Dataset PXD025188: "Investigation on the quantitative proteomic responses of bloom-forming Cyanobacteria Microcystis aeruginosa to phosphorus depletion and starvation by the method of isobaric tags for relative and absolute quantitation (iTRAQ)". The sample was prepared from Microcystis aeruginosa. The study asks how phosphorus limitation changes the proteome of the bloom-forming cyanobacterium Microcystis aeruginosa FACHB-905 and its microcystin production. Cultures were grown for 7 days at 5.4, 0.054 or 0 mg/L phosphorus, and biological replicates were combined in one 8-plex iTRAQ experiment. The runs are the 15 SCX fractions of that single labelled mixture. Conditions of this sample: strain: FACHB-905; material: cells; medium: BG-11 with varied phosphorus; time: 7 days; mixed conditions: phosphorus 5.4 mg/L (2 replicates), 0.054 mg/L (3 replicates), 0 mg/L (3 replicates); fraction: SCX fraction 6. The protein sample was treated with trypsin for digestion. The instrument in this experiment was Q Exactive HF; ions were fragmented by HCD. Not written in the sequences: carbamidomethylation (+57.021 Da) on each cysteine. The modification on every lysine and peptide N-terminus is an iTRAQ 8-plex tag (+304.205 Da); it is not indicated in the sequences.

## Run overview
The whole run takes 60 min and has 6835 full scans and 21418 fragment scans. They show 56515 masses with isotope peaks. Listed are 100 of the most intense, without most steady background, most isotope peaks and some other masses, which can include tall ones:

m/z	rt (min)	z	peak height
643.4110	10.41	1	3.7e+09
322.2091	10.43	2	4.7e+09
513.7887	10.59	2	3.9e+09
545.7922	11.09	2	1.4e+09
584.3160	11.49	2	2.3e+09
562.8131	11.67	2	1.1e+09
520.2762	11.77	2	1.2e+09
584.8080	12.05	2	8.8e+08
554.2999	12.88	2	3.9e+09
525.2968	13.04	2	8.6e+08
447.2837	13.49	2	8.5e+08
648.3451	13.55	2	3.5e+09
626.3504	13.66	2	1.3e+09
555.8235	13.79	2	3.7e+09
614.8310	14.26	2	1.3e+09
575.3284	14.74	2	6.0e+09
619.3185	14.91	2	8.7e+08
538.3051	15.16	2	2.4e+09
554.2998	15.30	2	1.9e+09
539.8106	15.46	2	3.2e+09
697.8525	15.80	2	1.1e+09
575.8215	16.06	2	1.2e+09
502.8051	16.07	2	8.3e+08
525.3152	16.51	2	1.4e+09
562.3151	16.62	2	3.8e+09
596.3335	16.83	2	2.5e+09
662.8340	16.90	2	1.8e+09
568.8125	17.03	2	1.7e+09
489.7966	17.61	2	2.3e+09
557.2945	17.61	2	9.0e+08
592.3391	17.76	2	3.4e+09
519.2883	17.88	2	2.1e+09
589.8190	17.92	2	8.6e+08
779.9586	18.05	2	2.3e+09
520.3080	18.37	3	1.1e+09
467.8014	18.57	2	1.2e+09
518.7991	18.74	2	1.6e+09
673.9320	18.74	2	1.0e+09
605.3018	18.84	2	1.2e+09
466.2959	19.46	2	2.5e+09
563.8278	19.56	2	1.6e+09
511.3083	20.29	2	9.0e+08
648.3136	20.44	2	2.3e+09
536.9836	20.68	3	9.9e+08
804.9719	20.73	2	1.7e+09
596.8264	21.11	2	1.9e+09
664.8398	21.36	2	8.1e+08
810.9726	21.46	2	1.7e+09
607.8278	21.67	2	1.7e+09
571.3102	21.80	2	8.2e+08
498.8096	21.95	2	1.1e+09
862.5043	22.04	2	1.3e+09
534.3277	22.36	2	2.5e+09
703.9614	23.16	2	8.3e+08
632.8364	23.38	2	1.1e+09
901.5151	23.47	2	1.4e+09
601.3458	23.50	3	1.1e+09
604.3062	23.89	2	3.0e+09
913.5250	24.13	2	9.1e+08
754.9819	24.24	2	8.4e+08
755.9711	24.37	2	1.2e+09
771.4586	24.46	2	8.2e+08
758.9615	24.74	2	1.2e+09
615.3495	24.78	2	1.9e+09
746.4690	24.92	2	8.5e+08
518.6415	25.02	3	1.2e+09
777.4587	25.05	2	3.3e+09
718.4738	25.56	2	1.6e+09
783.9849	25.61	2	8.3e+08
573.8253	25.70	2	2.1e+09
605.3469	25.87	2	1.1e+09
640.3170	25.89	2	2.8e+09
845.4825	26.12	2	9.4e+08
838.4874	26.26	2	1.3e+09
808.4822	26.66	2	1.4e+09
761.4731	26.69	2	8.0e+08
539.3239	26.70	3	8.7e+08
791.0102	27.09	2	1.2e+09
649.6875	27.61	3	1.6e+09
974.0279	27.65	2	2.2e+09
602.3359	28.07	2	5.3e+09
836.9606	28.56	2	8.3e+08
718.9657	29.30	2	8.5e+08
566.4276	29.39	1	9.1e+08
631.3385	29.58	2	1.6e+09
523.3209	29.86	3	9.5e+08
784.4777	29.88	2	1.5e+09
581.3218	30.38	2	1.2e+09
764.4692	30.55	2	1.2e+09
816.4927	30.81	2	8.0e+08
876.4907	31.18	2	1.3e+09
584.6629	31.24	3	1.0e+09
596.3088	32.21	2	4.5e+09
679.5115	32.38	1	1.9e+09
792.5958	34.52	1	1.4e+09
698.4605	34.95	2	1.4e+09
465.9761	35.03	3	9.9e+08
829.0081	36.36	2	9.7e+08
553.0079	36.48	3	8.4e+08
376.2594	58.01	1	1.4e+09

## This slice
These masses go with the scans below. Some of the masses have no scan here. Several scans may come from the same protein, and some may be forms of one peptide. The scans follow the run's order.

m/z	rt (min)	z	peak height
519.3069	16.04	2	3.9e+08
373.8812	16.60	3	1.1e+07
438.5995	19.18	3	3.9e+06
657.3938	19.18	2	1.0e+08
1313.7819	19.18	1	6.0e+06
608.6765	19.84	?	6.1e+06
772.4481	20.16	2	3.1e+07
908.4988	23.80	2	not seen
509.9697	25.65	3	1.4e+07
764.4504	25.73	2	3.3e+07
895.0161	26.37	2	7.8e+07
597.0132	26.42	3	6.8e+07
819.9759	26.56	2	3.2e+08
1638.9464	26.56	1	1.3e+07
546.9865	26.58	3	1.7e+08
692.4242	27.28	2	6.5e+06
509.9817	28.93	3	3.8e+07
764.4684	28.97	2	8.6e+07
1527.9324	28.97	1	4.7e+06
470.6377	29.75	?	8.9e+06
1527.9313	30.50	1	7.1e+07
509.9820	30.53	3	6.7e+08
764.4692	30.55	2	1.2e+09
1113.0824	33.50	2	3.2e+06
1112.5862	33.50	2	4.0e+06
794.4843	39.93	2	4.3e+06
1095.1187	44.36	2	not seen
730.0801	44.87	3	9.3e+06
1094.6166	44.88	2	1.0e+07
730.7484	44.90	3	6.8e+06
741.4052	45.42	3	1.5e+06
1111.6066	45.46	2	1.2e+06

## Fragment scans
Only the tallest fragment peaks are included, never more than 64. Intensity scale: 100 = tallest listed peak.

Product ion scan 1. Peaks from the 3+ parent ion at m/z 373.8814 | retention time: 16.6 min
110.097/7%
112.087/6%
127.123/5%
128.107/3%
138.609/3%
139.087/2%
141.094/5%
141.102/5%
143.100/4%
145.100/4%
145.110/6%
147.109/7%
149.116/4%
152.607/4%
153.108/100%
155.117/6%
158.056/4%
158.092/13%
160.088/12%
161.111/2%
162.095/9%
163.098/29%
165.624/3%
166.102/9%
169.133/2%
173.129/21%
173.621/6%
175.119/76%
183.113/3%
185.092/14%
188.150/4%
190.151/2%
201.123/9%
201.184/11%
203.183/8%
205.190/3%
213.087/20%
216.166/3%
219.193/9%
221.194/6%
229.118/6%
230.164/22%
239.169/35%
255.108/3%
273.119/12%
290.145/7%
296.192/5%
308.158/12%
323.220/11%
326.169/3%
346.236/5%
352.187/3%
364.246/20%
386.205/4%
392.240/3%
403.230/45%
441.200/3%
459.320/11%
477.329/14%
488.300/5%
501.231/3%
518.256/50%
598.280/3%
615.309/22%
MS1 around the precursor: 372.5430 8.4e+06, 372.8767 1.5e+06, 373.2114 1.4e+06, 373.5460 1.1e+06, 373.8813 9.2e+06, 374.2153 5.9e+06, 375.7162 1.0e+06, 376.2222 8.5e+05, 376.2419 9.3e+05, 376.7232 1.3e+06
Candidate sequences:
- SLPDLDR 99%
Labelled peaks:
- imm. R-NH3, 112.087
- y1-NH3, 158.092
- y1, 175.119
- y2-NH3, 273.119
- y2, 290.145
- y5²⁺, 308.158
- internal-LPD, 326.169
- a1, 364.246
- y3-NH3, 386.205
- b1, 392.240
- y3, 403.230
- internal-PDLD, 441.200
- a2, 477.329
- y4-NH3, 501.231
- y4, 518.256
- y5-NH3, 598.280
- y5, 615.309

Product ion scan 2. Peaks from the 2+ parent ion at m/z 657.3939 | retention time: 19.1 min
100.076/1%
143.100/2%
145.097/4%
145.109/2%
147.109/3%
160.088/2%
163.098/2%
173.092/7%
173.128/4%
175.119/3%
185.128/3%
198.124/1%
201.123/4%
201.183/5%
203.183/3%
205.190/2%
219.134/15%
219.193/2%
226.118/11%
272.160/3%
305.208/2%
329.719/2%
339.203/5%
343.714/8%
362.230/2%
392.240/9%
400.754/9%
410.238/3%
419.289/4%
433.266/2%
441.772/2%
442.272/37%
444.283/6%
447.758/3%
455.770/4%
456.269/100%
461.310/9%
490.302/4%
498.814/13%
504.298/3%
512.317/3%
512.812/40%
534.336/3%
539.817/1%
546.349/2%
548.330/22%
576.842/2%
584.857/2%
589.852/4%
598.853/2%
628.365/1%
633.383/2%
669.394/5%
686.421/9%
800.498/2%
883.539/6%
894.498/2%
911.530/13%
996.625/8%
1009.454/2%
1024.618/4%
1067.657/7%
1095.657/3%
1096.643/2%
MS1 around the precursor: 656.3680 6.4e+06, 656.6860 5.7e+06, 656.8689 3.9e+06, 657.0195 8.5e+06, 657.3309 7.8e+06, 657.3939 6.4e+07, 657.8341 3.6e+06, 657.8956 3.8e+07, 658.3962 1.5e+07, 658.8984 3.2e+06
Candidate sequences:
- RPQPQLATV 99%
Labelled peaks:
- y1-H2O, 100.076
- internal-AT-CO, 145.097
- internal-AT, 173.092
- internal-LA, 185.128
- internal-PQ-CO, 198.124
- y2-H2O, 201.123
- y2, 219.134
- internal-PQ, 226.118
- y3-H2O, 272.160
- internal-PQL, 339.203
- b4²⁺, 392.240
- internal-PQLA, 410.238
- b5-NH3²⁺, 447.758
- b5²⁺, 456.269
- b1, 461.310
- b6-NH3²⁺, 504.298
- b6²⁺, 512.812
- b7-NH3²⁺, 539.817
- b7²⁺, 548.330
- b8-H2O²⁺, 589.852
- b8²⁺, 598.853
- y6, 628.365
- b3-NH3, 669.394
- b3, 686.421
- a5, 883.539
- b5-NH3, 894.498
- b5, 911.530
- a6, 996.625
- b6, 1024.618
- a7, 1067.657
- b7, 1095.657

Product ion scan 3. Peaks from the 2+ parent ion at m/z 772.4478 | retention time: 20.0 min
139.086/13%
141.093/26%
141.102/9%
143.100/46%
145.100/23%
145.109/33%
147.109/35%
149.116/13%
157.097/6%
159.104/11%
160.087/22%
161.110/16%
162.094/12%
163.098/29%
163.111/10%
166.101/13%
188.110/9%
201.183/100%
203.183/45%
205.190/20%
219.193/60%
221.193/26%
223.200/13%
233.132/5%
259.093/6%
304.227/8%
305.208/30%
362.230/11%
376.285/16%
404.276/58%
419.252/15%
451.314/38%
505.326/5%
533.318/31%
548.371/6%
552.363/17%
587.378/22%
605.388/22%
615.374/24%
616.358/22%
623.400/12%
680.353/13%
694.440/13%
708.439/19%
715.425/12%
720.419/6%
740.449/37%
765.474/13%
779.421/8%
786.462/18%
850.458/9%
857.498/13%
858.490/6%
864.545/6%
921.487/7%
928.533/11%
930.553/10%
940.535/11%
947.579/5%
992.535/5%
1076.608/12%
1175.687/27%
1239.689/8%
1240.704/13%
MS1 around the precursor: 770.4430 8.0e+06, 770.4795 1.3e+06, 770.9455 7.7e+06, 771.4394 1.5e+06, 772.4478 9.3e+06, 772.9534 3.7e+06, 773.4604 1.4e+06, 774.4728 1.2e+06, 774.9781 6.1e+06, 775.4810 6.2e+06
Candidate sequences:
- VEM[Oxidation]VAAATK 99%
Labelled peaks:
- intact tag, 305.208
- a1, 376.285
- b1, 404.276
- y1, 451.314
- a2, 505.326
- b2, 533.318
- y2, 552.363
- y3-H2O, 605.388
- b3-CH4SO, 616.358
- y3, 623.400
- b3, 680.353
- y4, 694.440
- b4-CH4SO, 715.425
- parent-CH4SO²⁺, 740.449
- y5, 765.474
- b4, 779.421
- b5-CH4SO, 786.462
- b5, 850.458
- b6-CH4SO, 857.498
- y6, 864.545
- b6, 921.487
- b7-CH4SO, 928.533
- y7-CH4SO, 947.579
- b7, 992.535

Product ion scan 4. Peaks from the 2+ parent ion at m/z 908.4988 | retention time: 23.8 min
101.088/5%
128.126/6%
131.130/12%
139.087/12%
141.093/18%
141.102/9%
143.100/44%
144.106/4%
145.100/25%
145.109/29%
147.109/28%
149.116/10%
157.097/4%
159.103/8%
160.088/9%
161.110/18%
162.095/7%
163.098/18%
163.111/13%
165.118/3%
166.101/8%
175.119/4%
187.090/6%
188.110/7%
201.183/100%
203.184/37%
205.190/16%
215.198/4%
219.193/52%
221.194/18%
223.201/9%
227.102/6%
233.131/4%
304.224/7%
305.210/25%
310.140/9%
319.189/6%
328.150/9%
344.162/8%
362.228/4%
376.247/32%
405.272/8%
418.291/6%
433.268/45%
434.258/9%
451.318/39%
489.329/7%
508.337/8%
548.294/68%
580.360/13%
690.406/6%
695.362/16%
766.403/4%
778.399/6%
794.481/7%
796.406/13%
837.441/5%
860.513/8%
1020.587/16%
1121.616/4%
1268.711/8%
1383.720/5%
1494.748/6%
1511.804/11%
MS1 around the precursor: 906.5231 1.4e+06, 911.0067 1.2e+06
Candidate sequences:
- QN[Deamidated]FTPETIEK 98%
Labelled peaks:
- intact tag, 305.210
- internal-TPE-H2O, 310.140
- internal-TPE, 328.150
- a1, 405.272
- b1, 433.268
- y1, 451.318
- b2, 548.294
- y2, 580.360
- b3, 695.362
- b4-H2O, 778.399
- y4, 794.481
- b4, 796.406
- y6, 1020.587
- y7, 1121.616
- y8, 1268.711
- y9, 1383.720

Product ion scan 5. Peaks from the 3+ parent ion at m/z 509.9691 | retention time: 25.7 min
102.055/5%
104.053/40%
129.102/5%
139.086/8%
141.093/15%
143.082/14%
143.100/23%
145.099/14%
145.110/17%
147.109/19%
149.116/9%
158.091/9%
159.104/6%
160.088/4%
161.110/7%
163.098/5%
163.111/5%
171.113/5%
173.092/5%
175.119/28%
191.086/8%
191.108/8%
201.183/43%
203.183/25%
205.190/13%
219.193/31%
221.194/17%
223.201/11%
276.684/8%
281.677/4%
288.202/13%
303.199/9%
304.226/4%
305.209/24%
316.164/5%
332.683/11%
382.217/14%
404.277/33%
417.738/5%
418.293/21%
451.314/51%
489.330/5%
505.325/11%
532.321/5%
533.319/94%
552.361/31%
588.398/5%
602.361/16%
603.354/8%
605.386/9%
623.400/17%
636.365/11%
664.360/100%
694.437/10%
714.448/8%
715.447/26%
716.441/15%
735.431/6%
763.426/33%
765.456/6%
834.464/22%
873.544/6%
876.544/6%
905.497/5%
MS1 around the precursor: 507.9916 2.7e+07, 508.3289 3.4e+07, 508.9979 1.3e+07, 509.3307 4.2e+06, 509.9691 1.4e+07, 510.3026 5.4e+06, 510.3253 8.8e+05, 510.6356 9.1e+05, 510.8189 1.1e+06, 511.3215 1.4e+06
Relative to scan 3, the neutral mass is about 16.00 Da lighter. Shared peaks include that scan's b1, b2, y1, y2, y3 and y4. Moved by the same mass: scan 3's b3 to 664.360, b4 to 763.426, b5 to 834.464, b6 to 905.497.
Candidate sequences:
- VEMVAAATK 99%
Labelled peaks:
- imm. E, 102.055
- imm. M, 104.053
- internal-AA, 143.082
- internal-VA, 171.113
- internal-AT, 173.092
- y2²⁺, 276.684
- y3-H2O²⁺, 303.199
- intact tag, 305.209
- b1, 404.277
- y1, 451.314
- a2, 505.325
- b2, 533.319
- y2, 552.361
- y3-H2O, 605.386
- y3, 623.400
- a3, 636.365
- b3, 664.360
- y4, 694.437
- a4, 735.431
- b4, 763.426
- b5, 834.464
- b6, 905.497

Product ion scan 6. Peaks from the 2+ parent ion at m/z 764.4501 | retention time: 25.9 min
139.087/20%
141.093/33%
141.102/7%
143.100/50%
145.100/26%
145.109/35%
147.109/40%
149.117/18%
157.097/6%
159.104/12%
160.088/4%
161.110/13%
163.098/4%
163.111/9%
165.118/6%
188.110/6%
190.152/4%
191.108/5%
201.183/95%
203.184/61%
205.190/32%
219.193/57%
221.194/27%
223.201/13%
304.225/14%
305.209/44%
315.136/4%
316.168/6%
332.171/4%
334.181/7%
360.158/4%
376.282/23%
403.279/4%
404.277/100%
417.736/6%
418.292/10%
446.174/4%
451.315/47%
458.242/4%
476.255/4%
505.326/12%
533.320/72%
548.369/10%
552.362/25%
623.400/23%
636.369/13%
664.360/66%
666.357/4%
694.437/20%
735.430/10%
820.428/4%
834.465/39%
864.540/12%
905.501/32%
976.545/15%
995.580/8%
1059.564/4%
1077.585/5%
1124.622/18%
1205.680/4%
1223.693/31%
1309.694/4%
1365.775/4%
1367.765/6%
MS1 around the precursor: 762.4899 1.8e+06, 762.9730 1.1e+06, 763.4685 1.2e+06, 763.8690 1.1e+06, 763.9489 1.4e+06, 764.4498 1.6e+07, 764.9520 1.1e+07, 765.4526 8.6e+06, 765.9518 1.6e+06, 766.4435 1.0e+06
Same neutral mass as scan 5, at another charge and at about the same time. Shared peaks include scan 5's b2, b3, b5, b6, y1, y2, y3 and y4.
Candidate sequences:
- VEMVAAATK 99%
Labelled peaks:
- intact tag, 305.209
- internal-EMV, 360.158
- a1, 376.282
- b1, 404.277
- y1, 451.315
- a2, 505.326
- b2, 533.320
- y2, 552.362
- y3, 623.400
- a3, 636.369
- b3, 664.360
- y4, 694.437
- b5, 834.465
- y6, 864.540
- b6, 905.501
- b7, 976.545
- y7, 995.580
- b8, 1077.585
- y8, 1124.622

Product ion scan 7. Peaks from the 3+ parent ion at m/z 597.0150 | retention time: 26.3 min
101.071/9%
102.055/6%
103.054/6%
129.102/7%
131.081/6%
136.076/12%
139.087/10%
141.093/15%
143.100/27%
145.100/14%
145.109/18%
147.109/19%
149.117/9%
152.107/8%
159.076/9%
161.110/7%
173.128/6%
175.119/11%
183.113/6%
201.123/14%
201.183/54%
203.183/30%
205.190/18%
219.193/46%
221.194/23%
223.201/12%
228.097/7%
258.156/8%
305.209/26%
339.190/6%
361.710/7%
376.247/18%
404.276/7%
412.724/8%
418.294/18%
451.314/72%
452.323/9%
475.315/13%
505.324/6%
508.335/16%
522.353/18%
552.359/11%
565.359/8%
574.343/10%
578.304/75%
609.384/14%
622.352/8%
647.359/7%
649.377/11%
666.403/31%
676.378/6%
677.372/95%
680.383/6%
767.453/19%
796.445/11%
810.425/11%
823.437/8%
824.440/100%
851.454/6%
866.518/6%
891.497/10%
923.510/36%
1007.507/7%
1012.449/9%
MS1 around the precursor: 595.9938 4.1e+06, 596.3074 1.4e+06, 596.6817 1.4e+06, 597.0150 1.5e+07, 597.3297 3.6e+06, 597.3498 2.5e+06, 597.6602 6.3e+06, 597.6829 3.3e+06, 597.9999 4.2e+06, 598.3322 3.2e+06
Candidate sequences:
- ASDVFVVTGSAK 99%
Labelled peaks:
- internal-TG-CO, 131.081
- internal-TG, 159.076
- internal-VT-CO, 173.128
- internal-VT-H2O, 183.113
- internal-VT, 201.123
- intact tag, 305.209
- b1, 376.247
- y1, 451.314
- y2-NH3, 505.324
- y2, 522.353
- b3, 578.304
- y3, 609.384
- y4-NH3, 649.377
- y4, 666.403
- b4, 677.372
- y5, 767.453
- a5, 796.445
- b5, 824.440
- y6, 866.518
- b6, 923.510

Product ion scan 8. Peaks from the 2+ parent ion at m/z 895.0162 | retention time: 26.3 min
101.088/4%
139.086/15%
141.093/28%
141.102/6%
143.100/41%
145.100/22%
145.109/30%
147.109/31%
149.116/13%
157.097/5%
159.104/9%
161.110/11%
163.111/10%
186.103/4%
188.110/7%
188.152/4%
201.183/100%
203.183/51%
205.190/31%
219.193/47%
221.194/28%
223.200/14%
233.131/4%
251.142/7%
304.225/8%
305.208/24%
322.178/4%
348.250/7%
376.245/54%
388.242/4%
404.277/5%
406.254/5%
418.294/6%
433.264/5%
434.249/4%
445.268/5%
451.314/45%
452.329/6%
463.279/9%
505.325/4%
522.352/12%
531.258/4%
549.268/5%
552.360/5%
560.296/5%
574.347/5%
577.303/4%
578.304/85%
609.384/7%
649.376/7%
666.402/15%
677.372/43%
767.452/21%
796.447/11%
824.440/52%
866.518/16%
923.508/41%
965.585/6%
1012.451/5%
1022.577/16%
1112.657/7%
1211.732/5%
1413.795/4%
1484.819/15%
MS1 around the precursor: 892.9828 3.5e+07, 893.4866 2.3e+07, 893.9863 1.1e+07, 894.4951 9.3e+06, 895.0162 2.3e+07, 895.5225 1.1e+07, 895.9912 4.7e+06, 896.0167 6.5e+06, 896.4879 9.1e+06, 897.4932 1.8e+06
Same neutral mass as scan 7, at another charge and at about the same time. The peaks in common include that scan's b5, b6, y1, y2, y3, y4, y5 and y6.
Candidate sequences:
- ASDVFVVTGSAK 99%
Labelled peaks:
- intact tag, 305.208
- a1, 348.250
- b1, 376.245
- b2-H2O, 445.268
- y1, 451.314
- b2, 463.279
- y2-NH3, 505.325
- y2, 522.352
- b3-H2O, 560.296
- b3, 578.304
- y3, 609.384
- y4-NH3, 649.376
- y4, 666.402
- b4, 677.372
- y5, 767.452
- a5, 796.447
- b5, 824.440
- y6, 866.518
- b6, 923.508
- y7, 965.585
- b7, 1022.577
- y8, 1112.657
- y9, 1211.732

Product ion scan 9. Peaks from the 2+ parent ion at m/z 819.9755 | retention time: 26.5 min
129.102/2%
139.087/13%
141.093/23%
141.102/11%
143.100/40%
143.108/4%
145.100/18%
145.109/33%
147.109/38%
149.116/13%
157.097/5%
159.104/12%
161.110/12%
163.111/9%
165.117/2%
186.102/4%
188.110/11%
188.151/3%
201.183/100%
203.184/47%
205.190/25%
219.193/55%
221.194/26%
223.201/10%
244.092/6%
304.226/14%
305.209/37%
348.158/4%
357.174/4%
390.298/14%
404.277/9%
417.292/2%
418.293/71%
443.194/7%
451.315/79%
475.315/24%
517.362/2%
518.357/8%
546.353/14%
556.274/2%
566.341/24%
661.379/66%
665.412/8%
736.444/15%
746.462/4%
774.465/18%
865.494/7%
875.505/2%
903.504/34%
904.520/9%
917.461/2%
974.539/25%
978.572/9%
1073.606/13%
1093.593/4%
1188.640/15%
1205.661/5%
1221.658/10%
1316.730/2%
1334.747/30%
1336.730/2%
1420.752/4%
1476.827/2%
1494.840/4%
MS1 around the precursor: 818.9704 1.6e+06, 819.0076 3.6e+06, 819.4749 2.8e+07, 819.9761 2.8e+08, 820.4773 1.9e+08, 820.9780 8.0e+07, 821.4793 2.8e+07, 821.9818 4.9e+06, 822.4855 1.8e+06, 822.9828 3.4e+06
Candidate sequences:
- LGADIEAVDK 99%
Labelled peaks:
- internal-GAD, 244.092
- intact tag, 305.209
- internal-GADI, 357.174
- a1, 390.298
- b1, 418.293
- y1, 451.315
- b2, 475.315
- a3, 518.357
- b3, 546.353
- y2, 566.341
- b4, 661.379
- y3, 665.412
- y4, 736.444
- a5, 746.462
- b5, 774.465
- y5, 865.494
- a6, 875.505
- b6, 903.504
- b7, 974.539
- y6, 978.572
- b8, 1073.606
- y7, 1093.593
- b9, 1188.640
- y9, 1221.658

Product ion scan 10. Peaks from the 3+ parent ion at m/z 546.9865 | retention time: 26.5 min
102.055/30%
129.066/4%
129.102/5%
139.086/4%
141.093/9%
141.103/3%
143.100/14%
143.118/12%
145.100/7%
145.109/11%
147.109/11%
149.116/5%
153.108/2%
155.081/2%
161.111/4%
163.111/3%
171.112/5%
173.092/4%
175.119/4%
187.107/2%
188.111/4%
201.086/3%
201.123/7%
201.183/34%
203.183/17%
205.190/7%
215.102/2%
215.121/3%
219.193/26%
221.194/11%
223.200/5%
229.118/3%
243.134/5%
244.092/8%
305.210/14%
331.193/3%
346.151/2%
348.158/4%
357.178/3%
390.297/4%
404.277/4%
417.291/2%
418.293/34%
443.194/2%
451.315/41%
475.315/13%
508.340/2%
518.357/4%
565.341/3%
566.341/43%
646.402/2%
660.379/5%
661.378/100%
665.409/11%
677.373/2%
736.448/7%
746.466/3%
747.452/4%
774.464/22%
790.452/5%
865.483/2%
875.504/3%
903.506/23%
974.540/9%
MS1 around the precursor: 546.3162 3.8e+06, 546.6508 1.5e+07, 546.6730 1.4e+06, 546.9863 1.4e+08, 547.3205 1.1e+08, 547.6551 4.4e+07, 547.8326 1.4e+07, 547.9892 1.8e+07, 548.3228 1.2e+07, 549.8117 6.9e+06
The same neutral mass as scan 9, at another charge and at about the same time. Recurring here: scan 9's b5, b6, b7, y1, y2, y3, y4 and y5.
Candidate sequences:
- LGADIEAVDK 99%
Labelled peaks:
- imm. E, 102.055
- internal-GA, 129.066
- internal-AV-CO, 143.118
- internal-AV, 171.112
- internal-EA-CO, 173.092
- internal-VD-CO, 187.107
- internal-EA, 201.086
- internal-DI-CO, 201.123
- internal-VD, 215.102
- internal-DI, 229.118
- internal-IE, 243.134
- internal-GAD, 244.092
- intact tag, 305.210
- a1, 390.297
- b1, 418.293
- y1, 451.315
- b2, 475.315
- a3, 518.357
- y2, 566.341
- b4, 661.378
- y3, 665.409
- y4, 736.448
- a5, 746.466
- b5, 774.464
- y5, 865.483
- a6, 875.504
- b6, 903.506
- b7, 974.540

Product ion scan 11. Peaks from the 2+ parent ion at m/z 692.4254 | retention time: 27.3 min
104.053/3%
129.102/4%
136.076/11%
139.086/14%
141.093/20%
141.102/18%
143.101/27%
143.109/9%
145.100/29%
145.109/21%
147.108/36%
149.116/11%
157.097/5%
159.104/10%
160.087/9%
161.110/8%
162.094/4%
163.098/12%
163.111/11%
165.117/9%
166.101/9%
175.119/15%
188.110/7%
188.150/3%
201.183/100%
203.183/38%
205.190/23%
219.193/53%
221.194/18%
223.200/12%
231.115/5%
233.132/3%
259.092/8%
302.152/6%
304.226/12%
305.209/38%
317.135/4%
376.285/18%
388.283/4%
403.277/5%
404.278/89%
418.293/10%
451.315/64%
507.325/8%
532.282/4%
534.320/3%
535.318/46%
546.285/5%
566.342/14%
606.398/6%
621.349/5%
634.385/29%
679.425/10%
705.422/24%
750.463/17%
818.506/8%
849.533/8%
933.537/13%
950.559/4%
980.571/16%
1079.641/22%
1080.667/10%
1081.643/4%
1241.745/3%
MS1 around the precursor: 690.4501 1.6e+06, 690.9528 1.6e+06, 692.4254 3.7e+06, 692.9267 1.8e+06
Candidate sequences:
- VMVALDK 99%
Labelled peaks:
- imm. M, 104.053
- internal-MVA, 302.152
- intact tag, 305.209
- a1, 376.285
- b1, 404.278
- y1, 451.315
- a2, 507.325
- b2, 535.318
- y2, 566.342
- b3, 634.385
- y3, 679.425
- b4, 705.422
- y4, 750.463
- b5, 818.506
- y5, 849.533
- b6, 933.537
- y6, 980.571

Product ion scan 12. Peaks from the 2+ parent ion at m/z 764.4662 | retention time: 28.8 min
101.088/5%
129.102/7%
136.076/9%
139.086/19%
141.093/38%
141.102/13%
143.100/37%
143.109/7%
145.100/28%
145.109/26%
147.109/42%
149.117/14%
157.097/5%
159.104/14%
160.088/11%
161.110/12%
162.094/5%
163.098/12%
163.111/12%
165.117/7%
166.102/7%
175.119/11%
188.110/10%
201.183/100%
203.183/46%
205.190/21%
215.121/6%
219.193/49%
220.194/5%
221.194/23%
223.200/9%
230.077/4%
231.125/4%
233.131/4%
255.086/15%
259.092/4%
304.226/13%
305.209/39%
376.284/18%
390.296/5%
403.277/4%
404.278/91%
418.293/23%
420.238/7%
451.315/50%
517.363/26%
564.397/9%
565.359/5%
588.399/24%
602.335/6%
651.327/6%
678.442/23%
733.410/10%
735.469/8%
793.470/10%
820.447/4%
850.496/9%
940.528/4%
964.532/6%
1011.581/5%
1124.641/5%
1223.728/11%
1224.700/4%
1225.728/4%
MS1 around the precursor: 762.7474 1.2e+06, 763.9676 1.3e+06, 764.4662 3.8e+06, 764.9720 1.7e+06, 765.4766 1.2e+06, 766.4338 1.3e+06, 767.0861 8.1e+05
Candidate sequences:
- VIAFDNIK 99%
Labelled peaks:
- intact tag, 305.209
- a1, 376.284
- b1, 404.278
- y1, 451.315
- b2, 517.363
- y2, 564.397
- b3, 588.399
- y3, 678.442
- b4, 735.469
- y4, 793.470
- b5, 850.496
- y5, 940.528
- b6, 964.532
- y6, 1011.581
- y7, 1124.641

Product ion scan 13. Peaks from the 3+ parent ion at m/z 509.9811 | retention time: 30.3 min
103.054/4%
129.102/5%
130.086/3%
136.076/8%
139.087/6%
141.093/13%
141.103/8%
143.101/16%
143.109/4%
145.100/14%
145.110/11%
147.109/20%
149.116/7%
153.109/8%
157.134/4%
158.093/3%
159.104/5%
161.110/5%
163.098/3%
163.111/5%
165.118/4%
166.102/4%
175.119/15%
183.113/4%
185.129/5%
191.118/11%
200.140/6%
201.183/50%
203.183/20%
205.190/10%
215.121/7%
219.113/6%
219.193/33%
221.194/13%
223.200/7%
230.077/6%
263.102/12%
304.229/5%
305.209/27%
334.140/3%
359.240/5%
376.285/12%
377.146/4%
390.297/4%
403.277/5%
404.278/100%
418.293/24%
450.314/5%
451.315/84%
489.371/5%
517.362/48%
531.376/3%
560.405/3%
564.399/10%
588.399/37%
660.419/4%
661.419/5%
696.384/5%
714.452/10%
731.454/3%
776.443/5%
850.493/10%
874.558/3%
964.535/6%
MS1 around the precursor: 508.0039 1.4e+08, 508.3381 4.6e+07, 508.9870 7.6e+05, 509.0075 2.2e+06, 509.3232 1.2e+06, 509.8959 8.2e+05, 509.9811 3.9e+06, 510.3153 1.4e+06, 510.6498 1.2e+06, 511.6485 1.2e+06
Same neutral mass as scan 12, at another charge. Recurring here: that scan's b1, b2, b3, b5, b6, y1 and y2.
Candidate sequences:
- VIAFDNIK 99%
Labelled peaks:
- internal-IA-CO, 157.134
- internal-IA, 185.129
- internal-AF-CO, 191.118
- internal-AF, 219.113
- internal-DN, 230.077
- internal-FD, 263.102
- intact tag, 305.209
- internal-AFD, 334.140
- a1, 376.285
- internal-FDN, 377.146
- b1, 404.278
- y1, 451.315
- a2, 489.371
- b2, 517.362
- a3, 560.405
- y2, 564.399
- b3, 588.399
- y3-NH3, 661.419
- y4-NH3, 776.443
- b5, 850.493
- b6, 964.535

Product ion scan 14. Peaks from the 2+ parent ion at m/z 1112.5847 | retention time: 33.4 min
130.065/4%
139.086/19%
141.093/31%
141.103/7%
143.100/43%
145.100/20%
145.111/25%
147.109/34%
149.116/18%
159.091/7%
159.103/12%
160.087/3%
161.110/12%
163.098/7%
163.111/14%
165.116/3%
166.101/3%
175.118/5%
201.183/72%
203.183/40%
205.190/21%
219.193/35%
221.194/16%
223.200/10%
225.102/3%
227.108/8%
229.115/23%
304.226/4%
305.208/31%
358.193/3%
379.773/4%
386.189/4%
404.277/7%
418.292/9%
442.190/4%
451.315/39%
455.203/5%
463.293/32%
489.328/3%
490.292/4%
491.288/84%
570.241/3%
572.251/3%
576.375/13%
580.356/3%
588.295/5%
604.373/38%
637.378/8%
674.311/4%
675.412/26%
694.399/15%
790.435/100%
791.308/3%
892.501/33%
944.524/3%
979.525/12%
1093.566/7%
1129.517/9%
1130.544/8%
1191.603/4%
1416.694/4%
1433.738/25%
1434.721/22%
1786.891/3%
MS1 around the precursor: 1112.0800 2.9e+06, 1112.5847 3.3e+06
Candidate sequences:
- WLADPGWNSPTGGEK picked at isotope +1 99%
Labelled peaks:
- imm. W, 159.091
- intact tag, 305.208
- internal-PTGGE, 442.190
- y1, 451.315
- internal-PGWN, 455.203
- a1, 463.293
- b1, 491.288
- a2, 576.375
- y2, 580.356
- b2, 604.373
- y3, 637.378
- b3, 675.412
- y4, 694.399
- b4, 790.435
- y6, 892.501
- y7, 979.525
- y8, 1093.566
- y11-NH3, 1416.694
- y11, 1433.738

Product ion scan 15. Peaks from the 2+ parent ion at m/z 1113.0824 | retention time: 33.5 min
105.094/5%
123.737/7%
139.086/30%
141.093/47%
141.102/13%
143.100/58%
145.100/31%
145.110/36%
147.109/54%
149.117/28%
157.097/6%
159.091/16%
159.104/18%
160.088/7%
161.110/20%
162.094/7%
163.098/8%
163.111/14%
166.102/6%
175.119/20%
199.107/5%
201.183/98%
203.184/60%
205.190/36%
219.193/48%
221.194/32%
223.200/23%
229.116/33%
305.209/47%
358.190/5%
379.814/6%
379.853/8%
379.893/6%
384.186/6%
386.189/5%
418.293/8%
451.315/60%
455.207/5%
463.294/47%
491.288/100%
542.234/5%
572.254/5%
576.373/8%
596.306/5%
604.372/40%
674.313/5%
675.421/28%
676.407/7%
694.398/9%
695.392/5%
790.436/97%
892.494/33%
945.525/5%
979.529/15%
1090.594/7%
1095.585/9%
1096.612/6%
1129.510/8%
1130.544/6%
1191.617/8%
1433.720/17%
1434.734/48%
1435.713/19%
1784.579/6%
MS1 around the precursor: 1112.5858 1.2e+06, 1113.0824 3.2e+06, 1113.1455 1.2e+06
Candidate sequences:
- WLADPGWNSPTGGEK picked at isotope +2 99%
Labelled peaks:
- imm. W, 159.091
- intact tag, 305.209
- y1, 451.315
- a1, 463.294
- b1, 491.288
- internal-PGWNS, 542.234
- a2, 576.373
- b2, 604.372
- y4, 694.398
- b4, 790.436
- y6, 892.494
- y7, 979.529
- y11, 1433.720
- y11 13C, 1434.734

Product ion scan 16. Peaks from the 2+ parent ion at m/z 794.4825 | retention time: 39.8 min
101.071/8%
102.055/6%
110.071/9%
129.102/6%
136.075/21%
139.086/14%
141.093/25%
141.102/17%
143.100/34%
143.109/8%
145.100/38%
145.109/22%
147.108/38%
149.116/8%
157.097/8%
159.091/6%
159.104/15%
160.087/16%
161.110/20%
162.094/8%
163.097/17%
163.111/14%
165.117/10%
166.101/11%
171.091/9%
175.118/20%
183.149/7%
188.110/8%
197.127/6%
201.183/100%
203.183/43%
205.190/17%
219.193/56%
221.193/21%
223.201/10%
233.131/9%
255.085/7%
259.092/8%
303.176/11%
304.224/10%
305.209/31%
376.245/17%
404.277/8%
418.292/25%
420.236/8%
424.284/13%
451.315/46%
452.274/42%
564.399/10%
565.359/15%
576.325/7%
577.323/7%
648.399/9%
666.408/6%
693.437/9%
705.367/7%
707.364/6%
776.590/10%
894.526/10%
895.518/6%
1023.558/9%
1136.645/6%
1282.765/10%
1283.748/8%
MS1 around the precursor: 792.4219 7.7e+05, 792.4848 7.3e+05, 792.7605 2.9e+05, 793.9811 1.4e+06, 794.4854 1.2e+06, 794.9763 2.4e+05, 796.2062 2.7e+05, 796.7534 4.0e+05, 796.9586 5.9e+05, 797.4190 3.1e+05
Candidate sequences:
- FLTLDELK picked at isotope +1 99%
Labelled peaks:
- imm. E, 102.055
- intact tag, 305.209
- a1, 424.284
- y1, 451.315
- b1, 452.274
- y2, 564.399
- b2, 565.359
- b3-H2O, 648.399
- b3, 666.408
- y3, 693.437
- b5, 894.526
- b6, 1023.558
- b7, 1136.645

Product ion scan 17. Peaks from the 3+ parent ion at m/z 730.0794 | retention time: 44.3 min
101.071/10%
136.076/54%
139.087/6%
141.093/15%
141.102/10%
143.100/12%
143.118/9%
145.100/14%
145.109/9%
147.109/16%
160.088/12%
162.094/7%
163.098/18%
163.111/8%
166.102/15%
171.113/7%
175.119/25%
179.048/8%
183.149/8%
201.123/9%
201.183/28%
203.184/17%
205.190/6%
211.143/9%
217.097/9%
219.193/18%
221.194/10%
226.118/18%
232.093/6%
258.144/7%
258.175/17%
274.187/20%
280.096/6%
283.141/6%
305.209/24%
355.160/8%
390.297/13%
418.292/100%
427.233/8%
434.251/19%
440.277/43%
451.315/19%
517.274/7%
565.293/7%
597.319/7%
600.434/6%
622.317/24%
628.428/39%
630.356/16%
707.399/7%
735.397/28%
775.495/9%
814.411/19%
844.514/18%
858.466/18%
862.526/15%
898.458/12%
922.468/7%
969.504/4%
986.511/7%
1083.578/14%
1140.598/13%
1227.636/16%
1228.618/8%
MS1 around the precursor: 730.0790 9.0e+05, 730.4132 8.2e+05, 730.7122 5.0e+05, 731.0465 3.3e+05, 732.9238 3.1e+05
Candidate sequences:
- LPLFSVSGPQEVLNEVR 99%
Labelled peaks:
- imm. Q, 101.071
- y1, 175.119
- y2, 274.187
- internal-GPQ, 283.141
- internal-PQE, 355.160
- a1, 390.297
- b1, 418.292
- y4, 517.274
- a3, 600.434
- b3, 628.428
- y5, 630.356
- b4, 775.495
- b5-H2O, 844.514
- y7, 858.466
- b5, 862.526
- y8-NH3, 969.504
- y8, 986.511
- y9, 1083.578
- y10, 1140.598
- y11, 1227.636

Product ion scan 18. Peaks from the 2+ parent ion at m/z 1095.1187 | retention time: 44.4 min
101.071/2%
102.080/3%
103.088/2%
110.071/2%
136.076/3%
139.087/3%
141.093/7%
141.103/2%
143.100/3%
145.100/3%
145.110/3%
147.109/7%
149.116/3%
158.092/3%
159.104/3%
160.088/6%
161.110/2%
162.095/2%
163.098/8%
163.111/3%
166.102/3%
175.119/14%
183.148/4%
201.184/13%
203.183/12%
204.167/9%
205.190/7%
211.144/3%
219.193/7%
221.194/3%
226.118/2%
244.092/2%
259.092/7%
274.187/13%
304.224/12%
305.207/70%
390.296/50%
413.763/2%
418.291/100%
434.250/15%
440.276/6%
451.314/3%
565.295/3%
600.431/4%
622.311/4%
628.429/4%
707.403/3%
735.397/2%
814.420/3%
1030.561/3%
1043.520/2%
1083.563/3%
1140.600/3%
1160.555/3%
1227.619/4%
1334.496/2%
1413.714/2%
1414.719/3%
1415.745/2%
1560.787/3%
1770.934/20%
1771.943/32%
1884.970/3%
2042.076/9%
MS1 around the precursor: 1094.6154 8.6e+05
Candidate sequences:
- LPLFSVSGPQEVLNEVR picked at isotope +1 99%
Labelled peaks:
- imm. Q, 101.071
- y1-NH3, 158.092
- y1, 175.119
- internal-PL-CO, 183.148
- internal-PL, 211.144
- internal-PQ, 226.118
- internal-NE, 244.092
- y2, 274.187
- a1, 390.296
- b1, 418.291
- a3, 600.431
- b3, 628.429
- y9, 1083.563
- y10, 1140.600
- y11, 1227.619
- y13, 1413.714
- y13 13C, 1414.719
- y14, 1560.787
- y16, 1770.934
- y16 13C, 1771.943

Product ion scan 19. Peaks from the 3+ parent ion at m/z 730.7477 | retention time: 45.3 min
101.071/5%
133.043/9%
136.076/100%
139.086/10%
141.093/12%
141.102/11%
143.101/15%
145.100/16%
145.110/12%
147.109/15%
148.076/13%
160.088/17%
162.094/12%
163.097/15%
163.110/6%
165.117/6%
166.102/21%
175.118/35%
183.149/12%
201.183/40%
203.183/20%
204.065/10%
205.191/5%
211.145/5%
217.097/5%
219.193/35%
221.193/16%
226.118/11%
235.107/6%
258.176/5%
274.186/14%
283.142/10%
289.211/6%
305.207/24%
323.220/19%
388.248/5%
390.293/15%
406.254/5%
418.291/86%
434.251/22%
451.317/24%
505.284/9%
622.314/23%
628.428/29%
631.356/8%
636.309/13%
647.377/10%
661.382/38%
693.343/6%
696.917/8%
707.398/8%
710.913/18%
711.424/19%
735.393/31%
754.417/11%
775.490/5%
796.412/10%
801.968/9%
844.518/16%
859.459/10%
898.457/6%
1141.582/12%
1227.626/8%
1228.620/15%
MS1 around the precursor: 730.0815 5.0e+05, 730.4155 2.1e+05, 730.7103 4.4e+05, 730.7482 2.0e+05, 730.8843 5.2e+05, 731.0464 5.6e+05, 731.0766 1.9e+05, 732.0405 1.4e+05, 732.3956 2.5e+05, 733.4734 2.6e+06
Candidate sequences:
- LPLFSVSGPQEVLNEVR picked at isotope +2 65%
- LPLFSVSGPQEVLN[Deamidated]EVR picked at isotope +1 15%
- anything else 20%
Either deamidation, or the instrument picked a heavier isotope.
Labelled peaks, assuming the first:
- imm. Q, 101.071
- y1, 175.118
- y2, 274.186
- a1, 390.293
- b1, 418.291
- b3, 628.428
- y6-H2O, 711.424
- b4, 775.490
- b5-H2O, 844.518
- y11, 1227.626
- y11 13C, 1228.620

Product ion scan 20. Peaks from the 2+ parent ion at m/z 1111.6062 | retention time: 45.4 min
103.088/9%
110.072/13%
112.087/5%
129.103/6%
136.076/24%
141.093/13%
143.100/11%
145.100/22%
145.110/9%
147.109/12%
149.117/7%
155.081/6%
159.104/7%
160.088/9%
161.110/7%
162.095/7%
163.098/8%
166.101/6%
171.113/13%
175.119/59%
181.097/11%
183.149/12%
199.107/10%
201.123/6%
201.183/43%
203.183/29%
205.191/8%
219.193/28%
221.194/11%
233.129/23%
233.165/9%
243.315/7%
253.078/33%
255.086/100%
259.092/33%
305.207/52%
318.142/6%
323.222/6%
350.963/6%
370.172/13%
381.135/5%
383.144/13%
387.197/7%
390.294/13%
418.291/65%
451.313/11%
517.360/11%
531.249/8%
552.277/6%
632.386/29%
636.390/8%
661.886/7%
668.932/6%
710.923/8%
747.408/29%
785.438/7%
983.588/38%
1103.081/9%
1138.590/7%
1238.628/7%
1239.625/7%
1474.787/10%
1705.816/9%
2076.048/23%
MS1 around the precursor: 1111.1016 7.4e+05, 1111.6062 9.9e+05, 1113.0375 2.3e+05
Candidate sequences:
- LVDDYNVDLLLLGSPDR picked at isotope +1 99%
Labelled peaks:
- imm. R-NH3, 112.087
- imm. Y, 136.076
- y1, 175.119
- y3-NH3, 370.172
- y3, 387.197
- a1, 390.294
- b1, 418.291
- b2, 517.360
- y5, 531.249
- b3, 632.386
- b4, 747.408
- y9, 983.588
- b8, 1238.628
- b8 13C, 1239.625
- y13, 1474.787

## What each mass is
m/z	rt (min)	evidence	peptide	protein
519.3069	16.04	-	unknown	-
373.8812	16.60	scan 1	SLPDLDR	Universal stress protein (B0JVR7)
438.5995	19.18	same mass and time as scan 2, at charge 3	RPQPQLATV	rpe
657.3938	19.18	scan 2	RPQPQLATV	rpe
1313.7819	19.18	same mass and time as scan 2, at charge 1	RPQPQLATV	rpe
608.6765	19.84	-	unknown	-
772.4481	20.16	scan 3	VEM[Oxidation]VAAATK	SIMPL domain-containing protein (B0JJY2)
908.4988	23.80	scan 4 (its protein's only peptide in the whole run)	QN[Deamidated]FTPETIEK	glgA (rests on one peptide)
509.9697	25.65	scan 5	VEMVAAATK	SIMPL domain-containing protein (B0JJY2)
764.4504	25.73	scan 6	VEMVAAATK	SIMPL domain-containing protein (B0JJY2)
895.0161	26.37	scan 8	ASDVFVVTGSAK	SIMPL domain-containing protein (B0JJY2)
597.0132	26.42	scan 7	ASDVFVVTGSAK	SIMPL domain-containing protein (B0JJY2)
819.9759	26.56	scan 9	LGADIEAVDK	rpe
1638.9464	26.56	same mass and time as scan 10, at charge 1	LGADIEAVDK	rpe
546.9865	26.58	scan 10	LGADIEAVDK	rpe
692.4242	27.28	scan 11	VMVALDK	Universal stress protein (B0JVR7)
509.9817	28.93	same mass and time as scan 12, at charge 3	VIAFDNIK	rbcS
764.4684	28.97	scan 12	VIAFDNIK	rbcS
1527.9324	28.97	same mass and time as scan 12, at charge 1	VIAFDNIK	rbcS
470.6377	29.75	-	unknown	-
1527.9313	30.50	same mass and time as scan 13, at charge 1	VIAFDNIK	rbcS
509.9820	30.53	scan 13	VIAFDNIK	rbcS
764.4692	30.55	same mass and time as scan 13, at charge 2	VIAFDNIK	rbcS
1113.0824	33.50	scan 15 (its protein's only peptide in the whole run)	WLADPGWNSPTGGEK picked at isotope +2	phosphoglycerate mutase (2,3-diphosphoglycerate-dependent) (B0JTX0) (rests on one peptide)
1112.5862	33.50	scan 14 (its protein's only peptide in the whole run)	WLADPGWNSPTGGEK picked at isotope +1	phosphoglycerate mutase (2,3-diphosphoglycerate-dependent) (B0JTX0) (rests on one peptide)
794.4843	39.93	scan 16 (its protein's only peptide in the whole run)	FLTLDELK picked at isotope +1	Pseudouridine synthase (B0JNY1) (rests on one peptide)
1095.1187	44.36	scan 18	LPLFSVSGPQEVLNEVR picked at isotope +1	rbcS
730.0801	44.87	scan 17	LPLFSVSGPQEVLNEVR	rbcS
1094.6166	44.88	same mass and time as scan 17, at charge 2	LPLFSVSGPQEVLNEVR	rbcS
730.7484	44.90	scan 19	LPLFSVSGPQEVLNEVR picked at isotope +2 (uncertain)	rbcS
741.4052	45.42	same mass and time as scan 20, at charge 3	LVDDYNVDLLLLGSPDR picked at isotope +1	Universal stress protein (B0JVR7)
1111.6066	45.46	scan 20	LVDDYNVDLLLLGSPDR picked at isotope +1	Universal stress protein (B0JVR7)

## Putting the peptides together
- Scans 1, 11 and 20: 3 peptides of Universal stress protein (MAE_48380, B0JVR7). These scans cover residues 143-149, 229-245 and 252-258 of its 284 residues.
- Scans 2, 9 and 10: 2 peptides of Ribulose-phosphate 3-epimerase (rpe, B0JKD7). These scans cover residues 24-33 and 227-235 of its 235 residues.
- Scans 3, 5, 6, 7 and 8: 2 peptides of SIMPL domain-containing protein (MAE_60140, B0JJY2). These scans cover residues 41-52 and 177-185 of its 249 residues.
- Scans 12, 13, 17, 18 and 19: 2 peptides of Ribulose bisphosphate carboxylase small subunit (rbcS, B0JVL6). These scans cover residues 58-74 and 87-94 of its 111 residues.